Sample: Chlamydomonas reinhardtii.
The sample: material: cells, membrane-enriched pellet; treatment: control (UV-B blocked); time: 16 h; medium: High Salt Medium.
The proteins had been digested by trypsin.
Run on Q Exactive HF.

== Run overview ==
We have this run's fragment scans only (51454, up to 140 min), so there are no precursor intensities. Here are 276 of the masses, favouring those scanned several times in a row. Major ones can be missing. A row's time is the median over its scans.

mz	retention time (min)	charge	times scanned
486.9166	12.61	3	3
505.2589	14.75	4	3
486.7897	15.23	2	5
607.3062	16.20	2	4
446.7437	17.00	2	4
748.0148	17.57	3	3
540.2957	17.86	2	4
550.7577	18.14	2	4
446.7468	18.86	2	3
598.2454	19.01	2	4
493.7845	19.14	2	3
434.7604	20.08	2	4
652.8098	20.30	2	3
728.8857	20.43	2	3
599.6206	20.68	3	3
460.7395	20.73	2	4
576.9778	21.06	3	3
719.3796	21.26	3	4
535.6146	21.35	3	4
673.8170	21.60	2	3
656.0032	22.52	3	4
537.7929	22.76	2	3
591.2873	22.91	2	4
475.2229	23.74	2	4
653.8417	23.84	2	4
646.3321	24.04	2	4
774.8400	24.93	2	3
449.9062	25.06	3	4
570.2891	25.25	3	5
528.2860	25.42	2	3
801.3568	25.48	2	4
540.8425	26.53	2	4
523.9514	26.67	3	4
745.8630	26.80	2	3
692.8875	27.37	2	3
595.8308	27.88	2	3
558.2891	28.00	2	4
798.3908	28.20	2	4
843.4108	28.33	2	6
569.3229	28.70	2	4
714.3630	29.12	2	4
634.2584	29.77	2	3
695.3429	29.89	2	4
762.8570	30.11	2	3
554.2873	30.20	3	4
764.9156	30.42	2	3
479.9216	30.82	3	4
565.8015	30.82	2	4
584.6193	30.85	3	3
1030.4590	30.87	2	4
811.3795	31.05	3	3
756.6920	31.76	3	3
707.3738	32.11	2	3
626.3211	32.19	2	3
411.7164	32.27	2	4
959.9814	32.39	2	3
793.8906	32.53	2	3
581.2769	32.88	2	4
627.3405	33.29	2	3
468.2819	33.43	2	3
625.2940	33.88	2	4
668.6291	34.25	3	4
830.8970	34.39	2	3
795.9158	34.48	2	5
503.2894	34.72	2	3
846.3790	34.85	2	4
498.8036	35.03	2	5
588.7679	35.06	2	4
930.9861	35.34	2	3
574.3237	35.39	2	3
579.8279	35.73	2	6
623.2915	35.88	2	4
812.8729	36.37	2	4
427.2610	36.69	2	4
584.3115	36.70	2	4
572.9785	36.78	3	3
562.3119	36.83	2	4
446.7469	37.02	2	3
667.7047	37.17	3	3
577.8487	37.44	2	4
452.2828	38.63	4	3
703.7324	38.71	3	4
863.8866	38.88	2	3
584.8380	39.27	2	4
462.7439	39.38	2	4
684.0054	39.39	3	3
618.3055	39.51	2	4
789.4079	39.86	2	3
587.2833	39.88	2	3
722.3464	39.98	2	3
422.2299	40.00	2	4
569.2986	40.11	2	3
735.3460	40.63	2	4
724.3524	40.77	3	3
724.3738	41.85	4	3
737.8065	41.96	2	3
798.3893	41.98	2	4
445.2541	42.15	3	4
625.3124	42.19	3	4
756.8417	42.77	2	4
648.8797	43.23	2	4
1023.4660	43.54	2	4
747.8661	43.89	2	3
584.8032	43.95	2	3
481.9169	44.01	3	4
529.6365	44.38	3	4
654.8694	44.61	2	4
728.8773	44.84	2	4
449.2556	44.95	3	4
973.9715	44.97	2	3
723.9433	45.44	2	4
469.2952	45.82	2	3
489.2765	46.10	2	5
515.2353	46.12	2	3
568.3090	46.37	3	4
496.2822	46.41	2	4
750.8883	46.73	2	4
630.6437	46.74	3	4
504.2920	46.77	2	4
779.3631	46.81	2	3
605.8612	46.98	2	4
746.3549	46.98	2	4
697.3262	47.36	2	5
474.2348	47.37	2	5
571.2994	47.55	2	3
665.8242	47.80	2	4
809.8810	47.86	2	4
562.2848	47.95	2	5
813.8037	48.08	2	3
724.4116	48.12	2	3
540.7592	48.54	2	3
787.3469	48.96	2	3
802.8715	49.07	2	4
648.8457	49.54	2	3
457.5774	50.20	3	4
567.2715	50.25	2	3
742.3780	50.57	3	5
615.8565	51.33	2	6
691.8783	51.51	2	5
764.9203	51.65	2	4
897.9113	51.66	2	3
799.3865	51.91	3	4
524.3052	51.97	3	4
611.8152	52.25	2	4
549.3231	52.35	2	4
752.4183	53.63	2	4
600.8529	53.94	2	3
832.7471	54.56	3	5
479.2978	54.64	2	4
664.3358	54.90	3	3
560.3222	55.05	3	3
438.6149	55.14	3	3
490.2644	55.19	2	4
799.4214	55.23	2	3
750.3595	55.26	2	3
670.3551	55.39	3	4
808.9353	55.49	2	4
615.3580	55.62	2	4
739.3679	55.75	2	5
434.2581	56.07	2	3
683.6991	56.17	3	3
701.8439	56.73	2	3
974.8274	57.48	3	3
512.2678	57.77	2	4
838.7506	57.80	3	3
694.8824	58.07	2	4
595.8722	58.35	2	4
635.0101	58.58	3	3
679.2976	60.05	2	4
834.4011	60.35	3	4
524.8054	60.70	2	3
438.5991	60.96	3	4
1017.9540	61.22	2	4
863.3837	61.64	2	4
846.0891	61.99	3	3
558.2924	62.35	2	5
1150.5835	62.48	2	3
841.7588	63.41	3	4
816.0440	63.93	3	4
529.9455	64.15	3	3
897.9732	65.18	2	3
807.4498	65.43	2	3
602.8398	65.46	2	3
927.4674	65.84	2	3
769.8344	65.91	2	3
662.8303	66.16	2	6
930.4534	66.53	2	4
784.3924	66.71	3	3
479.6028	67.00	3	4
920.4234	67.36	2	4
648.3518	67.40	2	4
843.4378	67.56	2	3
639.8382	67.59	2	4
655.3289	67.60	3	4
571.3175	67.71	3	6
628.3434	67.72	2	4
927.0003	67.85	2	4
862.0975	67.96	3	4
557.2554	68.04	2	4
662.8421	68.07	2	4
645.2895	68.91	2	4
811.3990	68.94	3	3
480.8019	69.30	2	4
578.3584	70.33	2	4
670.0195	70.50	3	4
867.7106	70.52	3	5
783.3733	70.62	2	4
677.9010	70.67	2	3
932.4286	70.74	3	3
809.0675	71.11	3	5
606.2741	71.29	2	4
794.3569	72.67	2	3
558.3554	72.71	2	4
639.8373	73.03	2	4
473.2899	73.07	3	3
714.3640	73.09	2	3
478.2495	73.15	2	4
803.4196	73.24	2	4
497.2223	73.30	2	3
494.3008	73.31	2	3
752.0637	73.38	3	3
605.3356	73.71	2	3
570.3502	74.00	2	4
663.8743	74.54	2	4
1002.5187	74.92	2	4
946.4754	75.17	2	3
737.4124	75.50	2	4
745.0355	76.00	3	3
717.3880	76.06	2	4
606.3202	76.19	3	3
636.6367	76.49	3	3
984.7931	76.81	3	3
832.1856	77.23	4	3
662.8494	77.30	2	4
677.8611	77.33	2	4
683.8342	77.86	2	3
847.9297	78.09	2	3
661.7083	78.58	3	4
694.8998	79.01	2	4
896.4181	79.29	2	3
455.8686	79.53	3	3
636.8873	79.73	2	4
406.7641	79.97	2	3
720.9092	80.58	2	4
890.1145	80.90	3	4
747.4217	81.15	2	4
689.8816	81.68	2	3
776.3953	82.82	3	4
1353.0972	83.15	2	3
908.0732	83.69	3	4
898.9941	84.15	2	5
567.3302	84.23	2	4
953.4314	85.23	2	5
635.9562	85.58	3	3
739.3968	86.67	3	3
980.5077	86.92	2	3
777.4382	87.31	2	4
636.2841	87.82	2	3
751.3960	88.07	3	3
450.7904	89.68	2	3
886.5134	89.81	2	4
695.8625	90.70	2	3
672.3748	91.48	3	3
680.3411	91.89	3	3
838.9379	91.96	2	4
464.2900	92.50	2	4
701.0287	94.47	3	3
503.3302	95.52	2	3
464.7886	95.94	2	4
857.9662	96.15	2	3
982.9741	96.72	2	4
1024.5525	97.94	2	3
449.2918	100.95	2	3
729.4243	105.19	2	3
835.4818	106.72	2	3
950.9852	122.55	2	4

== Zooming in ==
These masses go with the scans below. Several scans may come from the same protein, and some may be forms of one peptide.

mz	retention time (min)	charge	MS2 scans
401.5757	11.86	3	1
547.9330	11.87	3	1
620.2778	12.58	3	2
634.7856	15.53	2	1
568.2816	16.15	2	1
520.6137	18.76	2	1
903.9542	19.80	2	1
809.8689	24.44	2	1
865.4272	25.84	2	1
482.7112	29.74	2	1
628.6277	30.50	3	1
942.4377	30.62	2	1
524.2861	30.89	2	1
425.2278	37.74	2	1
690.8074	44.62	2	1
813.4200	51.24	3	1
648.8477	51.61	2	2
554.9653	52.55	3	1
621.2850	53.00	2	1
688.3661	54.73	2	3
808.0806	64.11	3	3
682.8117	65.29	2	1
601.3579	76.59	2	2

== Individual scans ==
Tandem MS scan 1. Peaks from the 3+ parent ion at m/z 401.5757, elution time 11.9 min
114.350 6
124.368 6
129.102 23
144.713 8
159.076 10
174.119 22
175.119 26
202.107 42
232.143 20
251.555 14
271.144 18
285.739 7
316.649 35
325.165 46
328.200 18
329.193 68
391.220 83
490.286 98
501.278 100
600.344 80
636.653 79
Peak annotations:
175.119 y1
232.143 y2
329.193 y3
391.220 b3
490.286 b4
501.278 y5
600.344 y6
Rank 1: RPHVLVATPGR - secure
Protein: RNA helicase (CHLRE_12g540200v5, A0A2K3D6Z4)

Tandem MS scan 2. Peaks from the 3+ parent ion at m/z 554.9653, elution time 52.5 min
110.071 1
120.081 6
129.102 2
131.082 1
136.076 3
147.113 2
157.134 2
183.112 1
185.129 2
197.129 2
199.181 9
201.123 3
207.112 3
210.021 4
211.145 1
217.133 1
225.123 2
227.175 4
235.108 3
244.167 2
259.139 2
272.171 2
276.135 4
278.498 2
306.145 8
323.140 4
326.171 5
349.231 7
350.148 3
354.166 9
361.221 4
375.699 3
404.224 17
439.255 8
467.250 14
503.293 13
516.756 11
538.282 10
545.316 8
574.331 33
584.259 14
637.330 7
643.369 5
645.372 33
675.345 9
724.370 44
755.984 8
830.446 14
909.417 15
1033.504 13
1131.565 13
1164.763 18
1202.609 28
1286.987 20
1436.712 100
Peak annotations:
120.081 F immonium
199.181 a2
227.175 b2
306.145 SFA internal
516.756 y9²⁺
545.316 y4
675.345 y12²⁺
830.446 y7
1131.565 y10
1202.609 y11
1436.712 y13
Rank 1: LLSFAVSDVADDVRR - secure
Protein: 26S proteasome non-ATPase regulatory subunit 1 homolog (CHLRE_17g727950v5, A0A2K3CQS9)

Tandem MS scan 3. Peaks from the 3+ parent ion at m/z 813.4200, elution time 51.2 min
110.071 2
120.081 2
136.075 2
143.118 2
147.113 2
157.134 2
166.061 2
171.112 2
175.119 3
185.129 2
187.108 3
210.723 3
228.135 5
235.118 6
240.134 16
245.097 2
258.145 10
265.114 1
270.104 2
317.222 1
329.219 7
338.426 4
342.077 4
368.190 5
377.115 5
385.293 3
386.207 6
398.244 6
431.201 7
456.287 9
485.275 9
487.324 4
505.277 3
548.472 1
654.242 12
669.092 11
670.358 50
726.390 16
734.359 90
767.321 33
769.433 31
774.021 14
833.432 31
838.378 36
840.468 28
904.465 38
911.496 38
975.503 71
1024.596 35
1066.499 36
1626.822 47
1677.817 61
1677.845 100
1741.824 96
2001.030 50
Peak annotations:
110.071 H immonium
175.119 y1
187.108 b2
228.135 AVG internal
240.134 b3-H2O
258.145 b3
485.275 b5
670.358 y7-CH4SO
734.359 y7
769.433 y8-CH4SO
833.432 y8
840.468 y9-CH4SO
904.465 y9
975.503 y10
1024.596 y11-CH4SO
1741.824 y16
Rank 1: VSAVQVIPHC[+57.0215]C[+57.0215]VLAAVGQGM[+15.9949]VAR - probable
Protein: ACT domain-containing protein (CHLRE_18g749447v5, A0A2K3CNJ5)

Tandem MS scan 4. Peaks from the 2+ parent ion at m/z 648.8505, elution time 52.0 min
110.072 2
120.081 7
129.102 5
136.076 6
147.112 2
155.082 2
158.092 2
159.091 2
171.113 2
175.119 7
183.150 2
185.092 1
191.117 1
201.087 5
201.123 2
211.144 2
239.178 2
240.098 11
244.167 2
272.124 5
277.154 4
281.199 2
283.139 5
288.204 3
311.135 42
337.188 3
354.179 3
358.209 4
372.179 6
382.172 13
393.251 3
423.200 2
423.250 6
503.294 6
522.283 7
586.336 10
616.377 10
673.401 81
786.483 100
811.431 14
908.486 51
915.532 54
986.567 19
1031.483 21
Peak annotations:
158.092 y1-NH3
171.113 LG internal
175.119 y1
201.087 AE internal
201.123 SL internal
240.098 b2
272.124 AAE internal
283.139 a3
288.204 y2
311.135 b3
354.179 a4
358.209 y3-NH3
382.172 b4
503.294 y4
616.377 y5
673.401 y6
786.483 y7
915.532 y8
986.567 y9
Rank 1: [-17.0265]-QQAAELGLQSLR - secure
Protein: magnesium chelatase (CHLRE_07g325500v5, A8I7P5)

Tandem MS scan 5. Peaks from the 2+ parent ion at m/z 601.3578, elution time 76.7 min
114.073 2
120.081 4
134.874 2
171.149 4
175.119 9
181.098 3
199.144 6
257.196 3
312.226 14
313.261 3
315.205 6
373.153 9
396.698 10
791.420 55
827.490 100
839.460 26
Peak annotations:
120.081 F immonium
171.149 a2
175.119 y1
199.144 b2
312.226 b3
791.420 y6
Rank 1: VVLVPPFFQR - probable
Protein: Uncharacterized protein (CHLRE_08g358552v5, A0A2K3DG91)

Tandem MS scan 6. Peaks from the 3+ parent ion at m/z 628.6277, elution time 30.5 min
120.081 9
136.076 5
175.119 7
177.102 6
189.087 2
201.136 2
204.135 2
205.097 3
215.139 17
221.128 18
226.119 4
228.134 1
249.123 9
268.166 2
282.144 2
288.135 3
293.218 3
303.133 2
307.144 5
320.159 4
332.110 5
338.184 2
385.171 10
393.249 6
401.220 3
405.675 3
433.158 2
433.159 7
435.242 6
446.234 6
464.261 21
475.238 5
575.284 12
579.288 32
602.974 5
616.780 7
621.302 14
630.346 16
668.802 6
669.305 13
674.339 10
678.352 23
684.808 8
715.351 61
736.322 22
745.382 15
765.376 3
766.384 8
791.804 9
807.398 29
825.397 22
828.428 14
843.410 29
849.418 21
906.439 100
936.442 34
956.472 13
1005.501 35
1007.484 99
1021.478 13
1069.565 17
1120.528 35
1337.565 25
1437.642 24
Peak annotations:
120.081 F immonium
215.139 a2
282.144 b3-H2O
307.144 y2
332.110 SED internal
433.158 TSED internal
435.242 y3
616.780 y11-NH3²⁺
621.302 y5
668.802 y12²⁺
736.322 y6
849.418 y7
906.439 y8
1005.501 y9
1120.528 y10
1437.642 y13
Rank 1: EIGFTSEDVGLDADKC[+57.0215]K - secure
Protein: S-adenosylmethionine synthase (METM, A8HYU5)

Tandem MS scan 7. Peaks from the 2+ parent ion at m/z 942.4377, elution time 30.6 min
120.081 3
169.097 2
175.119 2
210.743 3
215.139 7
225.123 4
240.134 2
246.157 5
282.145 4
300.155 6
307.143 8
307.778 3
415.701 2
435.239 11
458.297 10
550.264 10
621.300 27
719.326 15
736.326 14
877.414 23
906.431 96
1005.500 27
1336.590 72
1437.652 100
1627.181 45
Same neutral mass as scan 6, at another charge and at about the same time. Recurring here: scan 6's y2, y3, y5, y6, y8, y9 and y13.
Peak annotations:
120.081 F immonium
215.139 a2
225.123 b2-H2O
282.145 b3-H2O
300.155 b3
307.143 y2
435.239 y3
550.264 y4
621.300 y5
719.326 y13²⁺
736.326 y6
906.431 y8
1005.500 y9
1336.590 y12
1437.652 y13
Rank 1: EIGFTSEDVGLDADKC[+57.0215]K - secure
Protein: S-adenosylmethionine synthase (METM, A8HYU5)

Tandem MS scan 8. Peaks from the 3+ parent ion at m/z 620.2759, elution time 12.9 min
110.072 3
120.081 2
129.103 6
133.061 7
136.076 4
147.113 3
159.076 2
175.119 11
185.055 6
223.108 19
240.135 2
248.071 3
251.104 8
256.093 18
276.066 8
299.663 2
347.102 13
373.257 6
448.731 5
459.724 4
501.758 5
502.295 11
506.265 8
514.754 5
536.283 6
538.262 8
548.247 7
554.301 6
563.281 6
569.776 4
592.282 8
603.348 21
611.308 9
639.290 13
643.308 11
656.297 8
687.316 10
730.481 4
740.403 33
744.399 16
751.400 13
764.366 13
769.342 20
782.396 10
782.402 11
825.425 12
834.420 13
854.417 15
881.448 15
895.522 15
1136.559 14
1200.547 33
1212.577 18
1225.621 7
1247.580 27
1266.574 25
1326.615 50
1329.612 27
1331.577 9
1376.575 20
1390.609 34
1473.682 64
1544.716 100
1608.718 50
Peak annotations:
120.081 F immonium
136.076 Y immonium
175.119 y1
223.108 a2
251.104 b2
548.247 b10²⁺
769.342 y14²⁺
854.417 y9-CH4SO
1212.577 y12-CH4SO
1326.615 y13-CH4SO
1390.609 y13
1473.682 y14-CH4SO
1544.716 y15-CH4SO
1608.718 y15
Rank 1: SYAFNSDRPGAGGEM[+15.9949]QR - outside chance
Protein: magnesium chelatase (CHLRE_07g325500v5, A8I7P5), if the peptide is right

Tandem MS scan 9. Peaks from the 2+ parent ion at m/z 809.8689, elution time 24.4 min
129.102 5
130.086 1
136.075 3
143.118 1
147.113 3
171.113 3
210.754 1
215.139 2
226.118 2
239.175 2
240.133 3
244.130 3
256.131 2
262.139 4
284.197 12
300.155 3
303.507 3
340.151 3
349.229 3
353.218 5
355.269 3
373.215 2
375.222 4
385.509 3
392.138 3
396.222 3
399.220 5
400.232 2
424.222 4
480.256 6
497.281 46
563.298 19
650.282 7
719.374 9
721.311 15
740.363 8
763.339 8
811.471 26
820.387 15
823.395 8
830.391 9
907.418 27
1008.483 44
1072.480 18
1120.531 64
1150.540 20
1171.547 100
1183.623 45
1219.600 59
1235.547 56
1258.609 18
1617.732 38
Peak annotations:
129.102 y1-H2O
130.086 y1-NH3
147.113 y1
244.130 y2-H2O
262.139 y2
340.151 b3
375.222 y3
650.282 y5
721.311 y6
820.387 y7
907.418 y8
1150.540 y10
Rank 1: [-17.0265]-QDLEDKSVAC[+57.0215]DLDK - probable
Protein: ACT domain-containing protein (CHLRE_18g749447v5, A0A2K3CNJ5)
Apparently also in the isolation window: VALVYGQM[+15.9949]NEPPGAR, 2+, precursor 809.40. Ions: b2 171.113, b3 284.197, y4 400.232, y5 497.281, y7 740.363, y10 1072.480, y11 1235.547

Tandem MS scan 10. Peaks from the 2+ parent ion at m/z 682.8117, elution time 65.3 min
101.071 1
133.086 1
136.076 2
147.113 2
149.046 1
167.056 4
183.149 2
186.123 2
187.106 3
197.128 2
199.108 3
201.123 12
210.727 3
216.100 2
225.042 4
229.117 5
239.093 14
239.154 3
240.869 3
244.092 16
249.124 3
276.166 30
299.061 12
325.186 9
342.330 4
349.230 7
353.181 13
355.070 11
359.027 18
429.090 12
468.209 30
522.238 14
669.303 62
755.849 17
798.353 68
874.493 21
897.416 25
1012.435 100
Peak annotations:
101.071 Q immonium
197.128 a2
201.123 VE-CO internal
229.117 VE internal
244.092 GAD internal
276.166 y2
325.186 a4
353.181 b4
468.209 b5
522.238 y4
669.303 y5
798.353 y6
897.416 y7
1012.435 y8
Rank 1: [-17.0265]-QLGADVEFMDTR - secure
Protein: ACT domain-containing protein (CHLRE_18g749447v5, A0A2K3CNJ5)

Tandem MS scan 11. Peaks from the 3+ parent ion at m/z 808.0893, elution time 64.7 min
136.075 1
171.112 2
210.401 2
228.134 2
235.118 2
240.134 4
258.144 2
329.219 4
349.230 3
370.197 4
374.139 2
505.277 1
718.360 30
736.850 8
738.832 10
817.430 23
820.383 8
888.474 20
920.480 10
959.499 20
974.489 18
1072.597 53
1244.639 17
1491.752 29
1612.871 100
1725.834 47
Against scan 3, this peptide measures about 15.99 Da lighter. The peaks in common include that scan's b3. Shifted by that mass: scan 3's y7 to 718.360, y8 to 817.430, y9 to 888.474, y10 to 959.499, y16 to 1725.834.
Peak annotations:
171.112 AV internal
228.134 VQ internal
235.118 PH internal
240.134 b3-H2O
258.144 b3
718.360 y7
817.430 y8
888.474 y9
959.499 y10
1072.597 y11
1491.752 y14
1725.834 y16
Rank 1: VSAVQVIPHC[+57.0215]C[+57.0215]VLAAVGQGMVAR - probable
Protein: ACT domain-containing protein (CHLRE_18g749447v5, A0A2K3CNJ5)

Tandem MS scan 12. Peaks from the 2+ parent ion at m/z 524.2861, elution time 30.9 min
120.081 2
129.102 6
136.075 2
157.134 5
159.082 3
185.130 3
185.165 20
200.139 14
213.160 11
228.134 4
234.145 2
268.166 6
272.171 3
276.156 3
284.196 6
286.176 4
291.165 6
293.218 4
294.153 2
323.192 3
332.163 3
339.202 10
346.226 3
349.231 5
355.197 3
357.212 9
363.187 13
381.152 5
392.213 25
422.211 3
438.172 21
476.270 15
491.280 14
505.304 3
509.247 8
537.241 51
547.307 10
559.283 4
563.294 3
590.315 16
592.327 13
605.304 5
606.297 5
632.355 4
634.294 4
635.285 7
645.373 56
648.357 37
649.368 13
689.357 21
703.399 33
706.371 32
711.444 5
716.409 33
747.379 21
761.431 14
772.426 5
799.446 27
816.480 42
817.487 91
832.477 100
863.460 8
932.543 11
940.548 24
Peak annotations:
136.075 Y immonium
157.134 a2
185.130 b2
268.166 b3-CH4SO
272.171 y2
323.192 y5²⁺
332.163 b3
339.202 b4-CH4SO
645.373 y5
716.409 y6
799.446 y7-CH4SO
863.460 y7
Rank 1: ALM[+15.9949]APYLPR - probable
Protein: 26S proteasome non-ATPase regulatory subunit 1 homolog (CHLRE_17g727950v5, A0A2K3CQS9)

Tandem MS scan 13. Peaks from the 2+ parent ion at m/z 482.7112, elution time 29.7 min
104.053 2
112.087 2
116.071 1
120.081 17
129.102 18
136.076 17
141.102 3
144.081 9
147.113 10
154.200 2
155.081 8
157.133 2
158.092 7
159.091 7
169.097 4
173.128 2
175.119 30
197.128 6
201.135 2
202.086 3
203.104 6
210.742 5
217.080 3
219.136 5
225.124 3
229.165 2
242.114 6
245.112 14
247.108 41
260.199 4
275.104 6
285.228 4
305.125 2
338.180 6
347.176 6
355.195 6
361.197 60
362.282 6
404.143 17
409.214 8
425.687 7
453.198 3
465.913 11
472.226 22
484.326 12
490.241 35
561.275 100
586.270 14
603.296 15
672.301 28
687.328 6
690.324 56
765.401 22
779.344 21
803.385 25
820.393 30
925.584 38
Peak annotations:
112.087 R-NH3 immonium
136.076 Y immonium
158.092 y1-NH3
159.091 W immonium
175.119 y1
247.108 a2
275.104 b2
361.197 y2
404.143 b3
472.226 y3-H2O
490.241 y3
561.275 y4
672.301 y5-H2O
690.324 y5
Rank 1: [-17.0265]-QYEAEWR - secure
Protein: FAD-binding domain-containing protein (CHLRE_16g690431v5, A8JAG1)

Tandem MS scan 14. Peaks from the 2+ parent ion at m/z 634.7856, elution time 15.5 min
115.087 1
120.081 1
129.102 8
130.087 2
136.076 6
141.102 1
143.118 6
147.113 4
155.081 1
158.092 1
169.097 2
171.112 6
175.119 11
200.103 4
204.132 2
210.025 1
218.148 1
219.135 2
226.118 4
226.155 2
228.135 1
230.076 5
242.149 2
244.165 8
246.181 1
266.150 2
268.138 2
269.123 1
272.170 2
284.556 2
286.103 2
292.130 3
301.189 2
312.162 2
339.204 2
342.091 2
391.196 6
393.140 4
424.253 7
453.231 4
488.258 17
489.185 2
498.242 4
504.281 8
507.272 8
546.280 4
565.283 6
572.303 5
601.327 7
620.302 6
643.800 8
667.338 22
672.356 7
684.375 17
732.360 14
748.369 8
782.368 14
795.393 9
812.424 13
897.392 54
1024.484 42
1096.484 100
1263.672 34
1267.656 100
Peak annotations:
129.102 y1-H2O
130.087 y1-NH3
136.076 Y immonium
147.113 y1
226.155 y2-H2O
230.076 b2
244.165 y2
391.196 y3
393.140 b3
424.253 y4-CH4SO
488.258 y4
601.327 y5
684.375 y6-CH4SO
748.369 y6
Rank 1: DNYQM[+15.9949]LPM[+15.9949]PK - probable
Protein: FAD-binding domain-containing protein (CHLRE_16g690431v5, A8JAG1)
Apparently also in the isolation window: AVAQDDYLSER, 2+, precursor 633.80. Ions: b2 171.112, y1 175.119, b3 242.149, y5 667.338, y6 782.368, y7 897.392, y9 1096.484

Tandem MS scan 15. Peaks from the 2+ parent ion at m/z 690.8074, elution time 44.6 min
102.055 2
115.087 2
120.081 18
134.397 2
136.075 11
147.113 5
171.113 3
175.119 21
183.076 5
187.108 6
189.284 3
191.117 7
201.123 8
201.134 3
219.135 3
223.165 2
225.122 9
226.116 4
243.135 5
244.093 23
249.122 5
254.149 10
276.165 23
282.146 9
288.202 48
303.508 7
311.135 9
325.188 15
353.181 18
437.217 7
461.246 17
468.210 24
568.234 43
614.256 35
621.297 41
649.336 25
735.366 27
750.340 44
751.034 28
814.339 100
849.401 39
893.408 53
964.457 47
Relative to scan 10, this peptide measures about 15.99 Da heavier. Shared peaks include that scan's b4, b5 and y2. Shifted by that mass: scan 10's y6 to 814.339.
Peak annotations:
102.055 E immonium
120.081 F immonium
175.119 y1
225.122 b2
244.093 GAD internal
254.149 a3
276.165 y2
282.146 b3
325.188 a4
353.181 b4
468.210 b5
621.297 y5-CH4SO
750.340 y6-CH4SO
814.339 y6
Rank 1: [-17.0265]-QLGADVEFM[+15.9949]DTR - secure
Protein: ACT domain-containing protein (CHLRE_18g749447v5, A0A2K3CNJ5)

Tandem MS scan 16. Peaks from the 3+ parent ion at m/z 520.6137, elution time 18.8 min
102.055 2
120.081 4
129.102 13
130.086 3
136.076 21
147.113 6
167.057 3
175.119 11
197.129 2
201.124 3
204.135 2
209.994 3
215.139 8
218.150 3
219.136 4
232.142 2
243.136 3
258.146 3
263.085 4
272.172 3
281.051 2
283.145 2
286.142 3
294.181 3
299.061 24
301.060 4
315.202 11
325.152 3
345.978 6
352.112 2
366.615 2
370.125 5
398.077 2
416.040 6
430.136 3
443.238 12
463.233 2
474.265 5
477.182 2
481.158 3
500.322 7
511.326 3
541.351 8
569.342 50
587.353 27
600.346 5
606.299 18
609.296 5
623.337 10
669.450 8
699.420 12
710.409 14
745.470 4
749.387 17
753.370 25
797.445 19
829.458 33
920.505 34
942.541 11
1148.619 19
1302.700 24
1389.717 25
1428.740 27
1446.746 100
Peak annotations:
136.076 Y immonium
175.119 y1
258.146 b3
623.337 y10²⁺
920.505 y7
1148.619 y9
1302.700 y11
1389.717 y12
1428.740 y13-H2O
1446.746 y13
Rank 1: LGSGPLDQYQAVRR - secure
Protein: ACT domain-containing protein (CHLRE_18g749447v5, A0A2K3CNJ5)

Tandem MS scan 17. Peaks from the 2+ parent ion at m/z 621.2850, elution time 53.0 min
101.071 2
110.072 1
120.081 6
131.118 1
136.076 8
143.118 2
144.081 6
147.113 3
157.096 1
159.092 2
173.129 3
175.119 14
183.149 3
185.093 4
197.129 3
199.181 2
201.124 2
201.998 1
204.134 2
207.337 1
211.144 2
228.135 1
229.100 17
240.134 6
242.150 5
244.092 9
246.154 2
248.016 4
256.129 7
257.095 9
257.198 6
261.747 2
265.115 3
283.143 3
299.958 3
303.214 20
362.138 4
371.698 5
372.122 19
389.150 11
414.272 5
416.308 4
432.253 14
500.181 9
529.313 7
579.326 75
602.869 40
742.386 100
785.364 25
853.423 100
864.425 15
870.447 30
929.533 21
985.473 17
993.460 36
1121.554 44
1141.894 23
Peak annotations:
101.071 Q immonium
120.081 F immonium
136.076 Y immonium
175.119 y1
229.100 a2
244.092 DQ internal
257.095 b2
303.214 y2
371.698 y5²⁺
372.122 b3
432.253 y3
500.181 b4
579.326 y4
742.386 y5
853.423 y6-NH3
870.447 y6
985.473 y7
Rank 1: C[+39.9949]LDQYFEKR - favoured
Protein: 26S proteasome non-ATPase regulatory subunit 1 homolog (CHLRE_17g727950v5, A0A2K3CQS9), if the peptide is right

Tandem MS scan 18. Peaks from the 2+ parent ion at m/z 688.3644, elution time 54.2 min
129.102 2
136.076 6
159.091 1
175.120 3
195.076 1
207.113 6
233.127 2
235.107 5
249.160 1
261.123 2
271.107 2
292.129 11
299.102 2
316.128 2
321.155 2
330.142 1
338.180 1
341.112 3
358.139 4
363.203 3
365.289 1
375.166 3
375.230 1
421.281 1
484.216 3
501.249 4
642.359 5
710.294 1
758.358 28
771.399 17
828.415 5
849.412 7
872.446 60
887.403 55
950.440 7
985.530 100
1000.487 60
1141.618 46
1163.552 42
Peak annotations:
136.076 Y immonium
175.120 y1
207.113 a2
235.107 b2
292.129 b3
375.230 y3
642.359 y6
771.399 y7
872.446 y8
985.530 y9
1141.618 y11
Rank 1: AYGVLTED[-18.0106]GISLR - favoured
Protein: Peroxiredoxin (thioredoxin peroxidase, Q9FE86), if the peptide is right

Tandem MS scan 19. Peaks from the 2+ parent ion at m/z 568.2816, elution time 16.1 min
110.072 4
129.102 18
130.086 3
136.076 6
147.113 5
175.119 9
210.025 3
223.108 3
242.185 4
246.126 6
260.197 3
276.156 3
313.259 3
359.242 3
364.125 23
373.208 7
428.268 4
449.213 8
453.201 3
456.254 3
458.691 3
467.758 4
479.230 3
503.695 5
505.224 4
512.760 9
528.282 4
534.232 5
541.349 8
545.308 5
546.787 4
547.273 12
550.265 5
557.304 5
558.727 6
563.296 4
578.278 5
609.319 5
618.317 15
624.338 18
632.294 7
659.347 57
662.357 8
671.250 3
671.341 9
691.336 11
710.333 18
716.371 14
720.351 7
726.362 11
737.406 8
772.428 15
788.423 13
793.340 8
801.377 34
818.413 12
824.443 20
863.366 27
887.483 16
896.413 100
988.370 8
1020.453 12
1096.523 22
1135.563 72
Peak annotations:
110.072 H immonium
175.119 y1
359.242 y3
364.125 b3
456.254 y4-H2O
512.760 y10²⁺
528.282 y5-NH3
534.232 b5
545.308 y5
659.347 y7
772.428 y8
Rank 1: [-17.0265]-QDHLGGADALR - probable
Protein: Uncharacterized protein (CHLRE_12g510900v5, A0A2K3D2K1)

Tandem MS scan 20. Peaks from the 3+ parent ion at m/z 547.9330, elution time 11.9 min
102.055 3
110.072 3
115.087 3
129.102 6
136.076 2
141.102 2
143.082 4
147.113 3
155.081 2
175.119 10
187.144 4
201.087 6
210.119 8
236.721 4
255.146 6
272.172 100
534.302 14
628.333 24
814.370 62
Peak annotations:
102.055 E immonium
115.087 a2
143.082 b2
175.119 y1
201.087 AE internal
255.146 y2-NH3
272.172 y2
814.370 b8
Rank 1: AAEARGEEAEAAVDPR - probable
Protein: 26S proteasome non-ATPase regulatory subunit 1 homolog (CHLRE_17g727950v5, A0A2K3CQS9)

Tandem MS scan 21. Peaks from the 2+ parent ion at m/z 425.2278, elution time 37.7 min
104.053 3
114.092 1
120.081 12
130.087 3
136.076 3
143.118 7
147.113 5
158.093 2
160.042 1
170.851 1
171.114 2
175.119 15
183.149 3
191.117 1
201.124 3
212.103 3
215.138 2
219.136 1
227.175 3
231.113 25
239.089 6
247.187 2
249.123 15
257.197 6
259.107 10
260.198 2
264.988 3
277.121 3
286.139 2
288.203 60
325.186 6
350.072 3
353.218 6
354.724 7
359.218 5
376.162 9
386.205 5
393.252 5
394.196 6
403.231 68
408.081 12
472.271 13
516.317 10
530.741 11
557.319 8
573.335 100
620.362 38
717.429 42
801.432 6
Peak annotations:
120.081 F immonium
143.118 GI-CO internal
158.093 y1-NH3
171.114 GI internal
175.119 y1
249.123 a2
259.107 b2-H2O
277.121 b2
286.139 GID internal
288.203 y2
386.205 y3-NH3
403.231 y3
516.317 y4
573.335 y5
Rank 1: EFGIDLR - secure
Protein: ACT domain-containing protein (CHLRE_18g749447v5, A0A2K3CNJ5)

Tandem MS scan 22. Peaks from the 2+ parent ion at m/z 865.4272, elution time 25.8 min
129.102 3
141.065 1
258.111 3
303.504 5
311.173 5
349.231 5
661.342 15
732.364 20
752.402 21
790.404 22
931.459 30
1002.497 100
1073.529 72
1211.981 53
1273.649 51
Peak annotations:
258.111 b3
732.364 y8
931.459 y10
1002.497 y11
1073.529 y12
1273.649 y14
Rank 1: AGEAGASLAAAQAAAEGTGR - probable
Protein: GB1/RHD3-type G domain-containing protein (CHLRE_08g384200v5, A0A2K3DIA5)

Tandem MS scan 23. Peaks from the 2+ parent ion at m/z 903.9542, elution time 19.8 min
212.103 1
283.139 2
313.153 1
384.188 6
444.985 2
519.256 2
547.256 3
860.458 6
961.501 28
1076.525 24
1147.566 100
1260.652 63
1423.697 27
Peak annotations:
212.103 PN internal
283.139 PNA internal
313.153 b3
384.188 b4
519.256 a5
547.256 b5
860.458 y8
961.501 y9
1076.525 y10
1147.566 y11
1260.652 y12
1423.697 y13
Rank 1: TPNAYIADTTTANAQVR - probable
Protein: magnesium chelatase (CHLRE_07g325500v5, A8I7P5)

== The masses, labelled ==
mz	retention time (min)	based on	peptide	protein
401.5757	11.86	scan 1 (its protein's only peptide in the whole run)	RPHVLVATPGR	RNA helicase (A0A2K3D6Z4) (rests on one peptide)
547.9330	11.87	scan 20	AAEARGEEAEAAVDPR	26S proteasome non-ATPase regulatory subunit 1 homolog (A0A2K3CQS9)
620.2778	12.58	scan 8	SYAFNSDRPGAGGEM[+15.9949]QR (only a guess)	magnesium chelatase (A8I7P5), if the peptide is right
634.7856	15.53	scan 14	DNYQM[+15.9949]LPM[+15.9949]PK	FAD-binding domain-containing protein (A8JAG1)
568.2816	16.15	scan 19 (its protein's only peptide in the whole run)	[-17.0265]-QDHLGGADALR	Uncharacterized protein (A0A2K3D2K1) (rests on one peptide)
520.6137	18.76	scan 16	LGSGPLDQYQAVRR	ACT domain-containing protein (A0A2K3CNJ5)
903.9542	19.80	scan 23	TPNAYIADTTTANAQVR	magnesium chelatase (A8I7P5)
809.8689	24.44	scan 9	[-17.0265]-QDLEDKSVAC[+57.0215]DLDK	ACT domain-containing protein (A0A2K3CNJ5)
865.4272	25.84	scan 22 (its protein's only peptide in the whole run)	AGEAGASLAAAQAAAEGTGR	GB1/RHD3-type G domain-containing protein (A0A2K3DIA5) (rests on one peptide)
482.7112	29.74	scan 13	[-17.0265]-QYEAEWR	FAD-binding domain-containing protein (A8JAG1)
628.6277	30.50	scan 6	EIGFTSEDVGLDADKC[+57.0215]K	METM
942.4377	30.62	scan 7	EIGFTSEDVGLDADKC[+57.0215]K	METM
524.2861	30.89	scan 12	ALM[+15.9949]APYLPR	26S proteasome non-ATPase regulatory subunit 1 homolog (A0A2K3CQS9)
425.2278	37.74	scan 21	EFGIDLR	ACT domain-containing protein (A0A2K3CNJ5)
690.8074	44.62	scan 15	[-17.0265]-QLGADVEFM[+15.9949]DTR	ACT domain-containing protein (A0A2K3CNJ5)
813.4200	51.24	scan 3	VSAVQVIPHC[+57.0215]C[+57.0215]VLAAVGQGM[+15.9949]VAR	ACT domain-containing protein (A0A2K3CNJ5)
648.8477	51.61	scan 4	[-17.0265]-QQAAELGLQSLR	magnesium chelatase (A8I7P5)
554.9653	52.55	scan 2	LLSFAVSDVADDVRR	26S proteasome non-ATPase regulatory subunit 1 homolog (A0A2K3CQS9)
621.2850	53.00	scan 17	C[+39.9949]LDQYFEKR (uncertain)	26S proteasome non-ATPase regulatory subunit 1 homolog (A0A2K3CQS9), if the peptide is right
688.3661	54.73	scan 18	AYGVLTED[-18.0106]GISLR (uncertain)	thioredoxin peroxidase, if the peptide is right
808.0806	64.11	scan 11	VSAVQVIPHC[+57.0215]C[+57.0215]VLAAVGQGMVAR	ACT domain-containing protein (A0A2K3CNJ5)
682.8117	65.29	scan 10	[-17.0265]-QLGADVEFMDTR	ACT domain-containing protein (A0A2K3CNJ5)
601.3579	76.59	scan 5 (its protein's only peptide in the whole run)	VVLVPPFFQR	Uncharacterized protein (A0A2K3DG91) (rests on one peptide)

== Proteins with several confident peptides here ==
- Scans 2, 12 and 20: 3 peptides of 26S proteasome non-ATPase regulatory subunit 1 homolog (CHLRE_17g727950v5, A0A2K3CQS9). These scans cover residues 117-132, 431-439 and 618-632 of its 1034 residues. Scan 17 may belong here too.
- Scans 3, 9, 10, 11, 15, 16 and 21: 5 peptides of ACT domain-containing protein (CHLRE_18g749447v5, A0A2K3CNJ5). These scans cover residues 231-242, 487-509, 594-600, 624-637 and 682-695 of its 923 residues.
- Scans 4 and 23: 2 peptides of magnesium chelatase (CHLRE_07g325500v5, A8I7P5). These scans cover residues 1144-1155 and 1261-1277 of its 1399 residues. Scan 8 may belong here too.
- Scans 13 and 14: 2 peptides of FAD-binding domain-containing protein (CHLRE_16g690431v5, A8JAG1). These scans cover residues 396-402 and 485-494 of its 494 residues.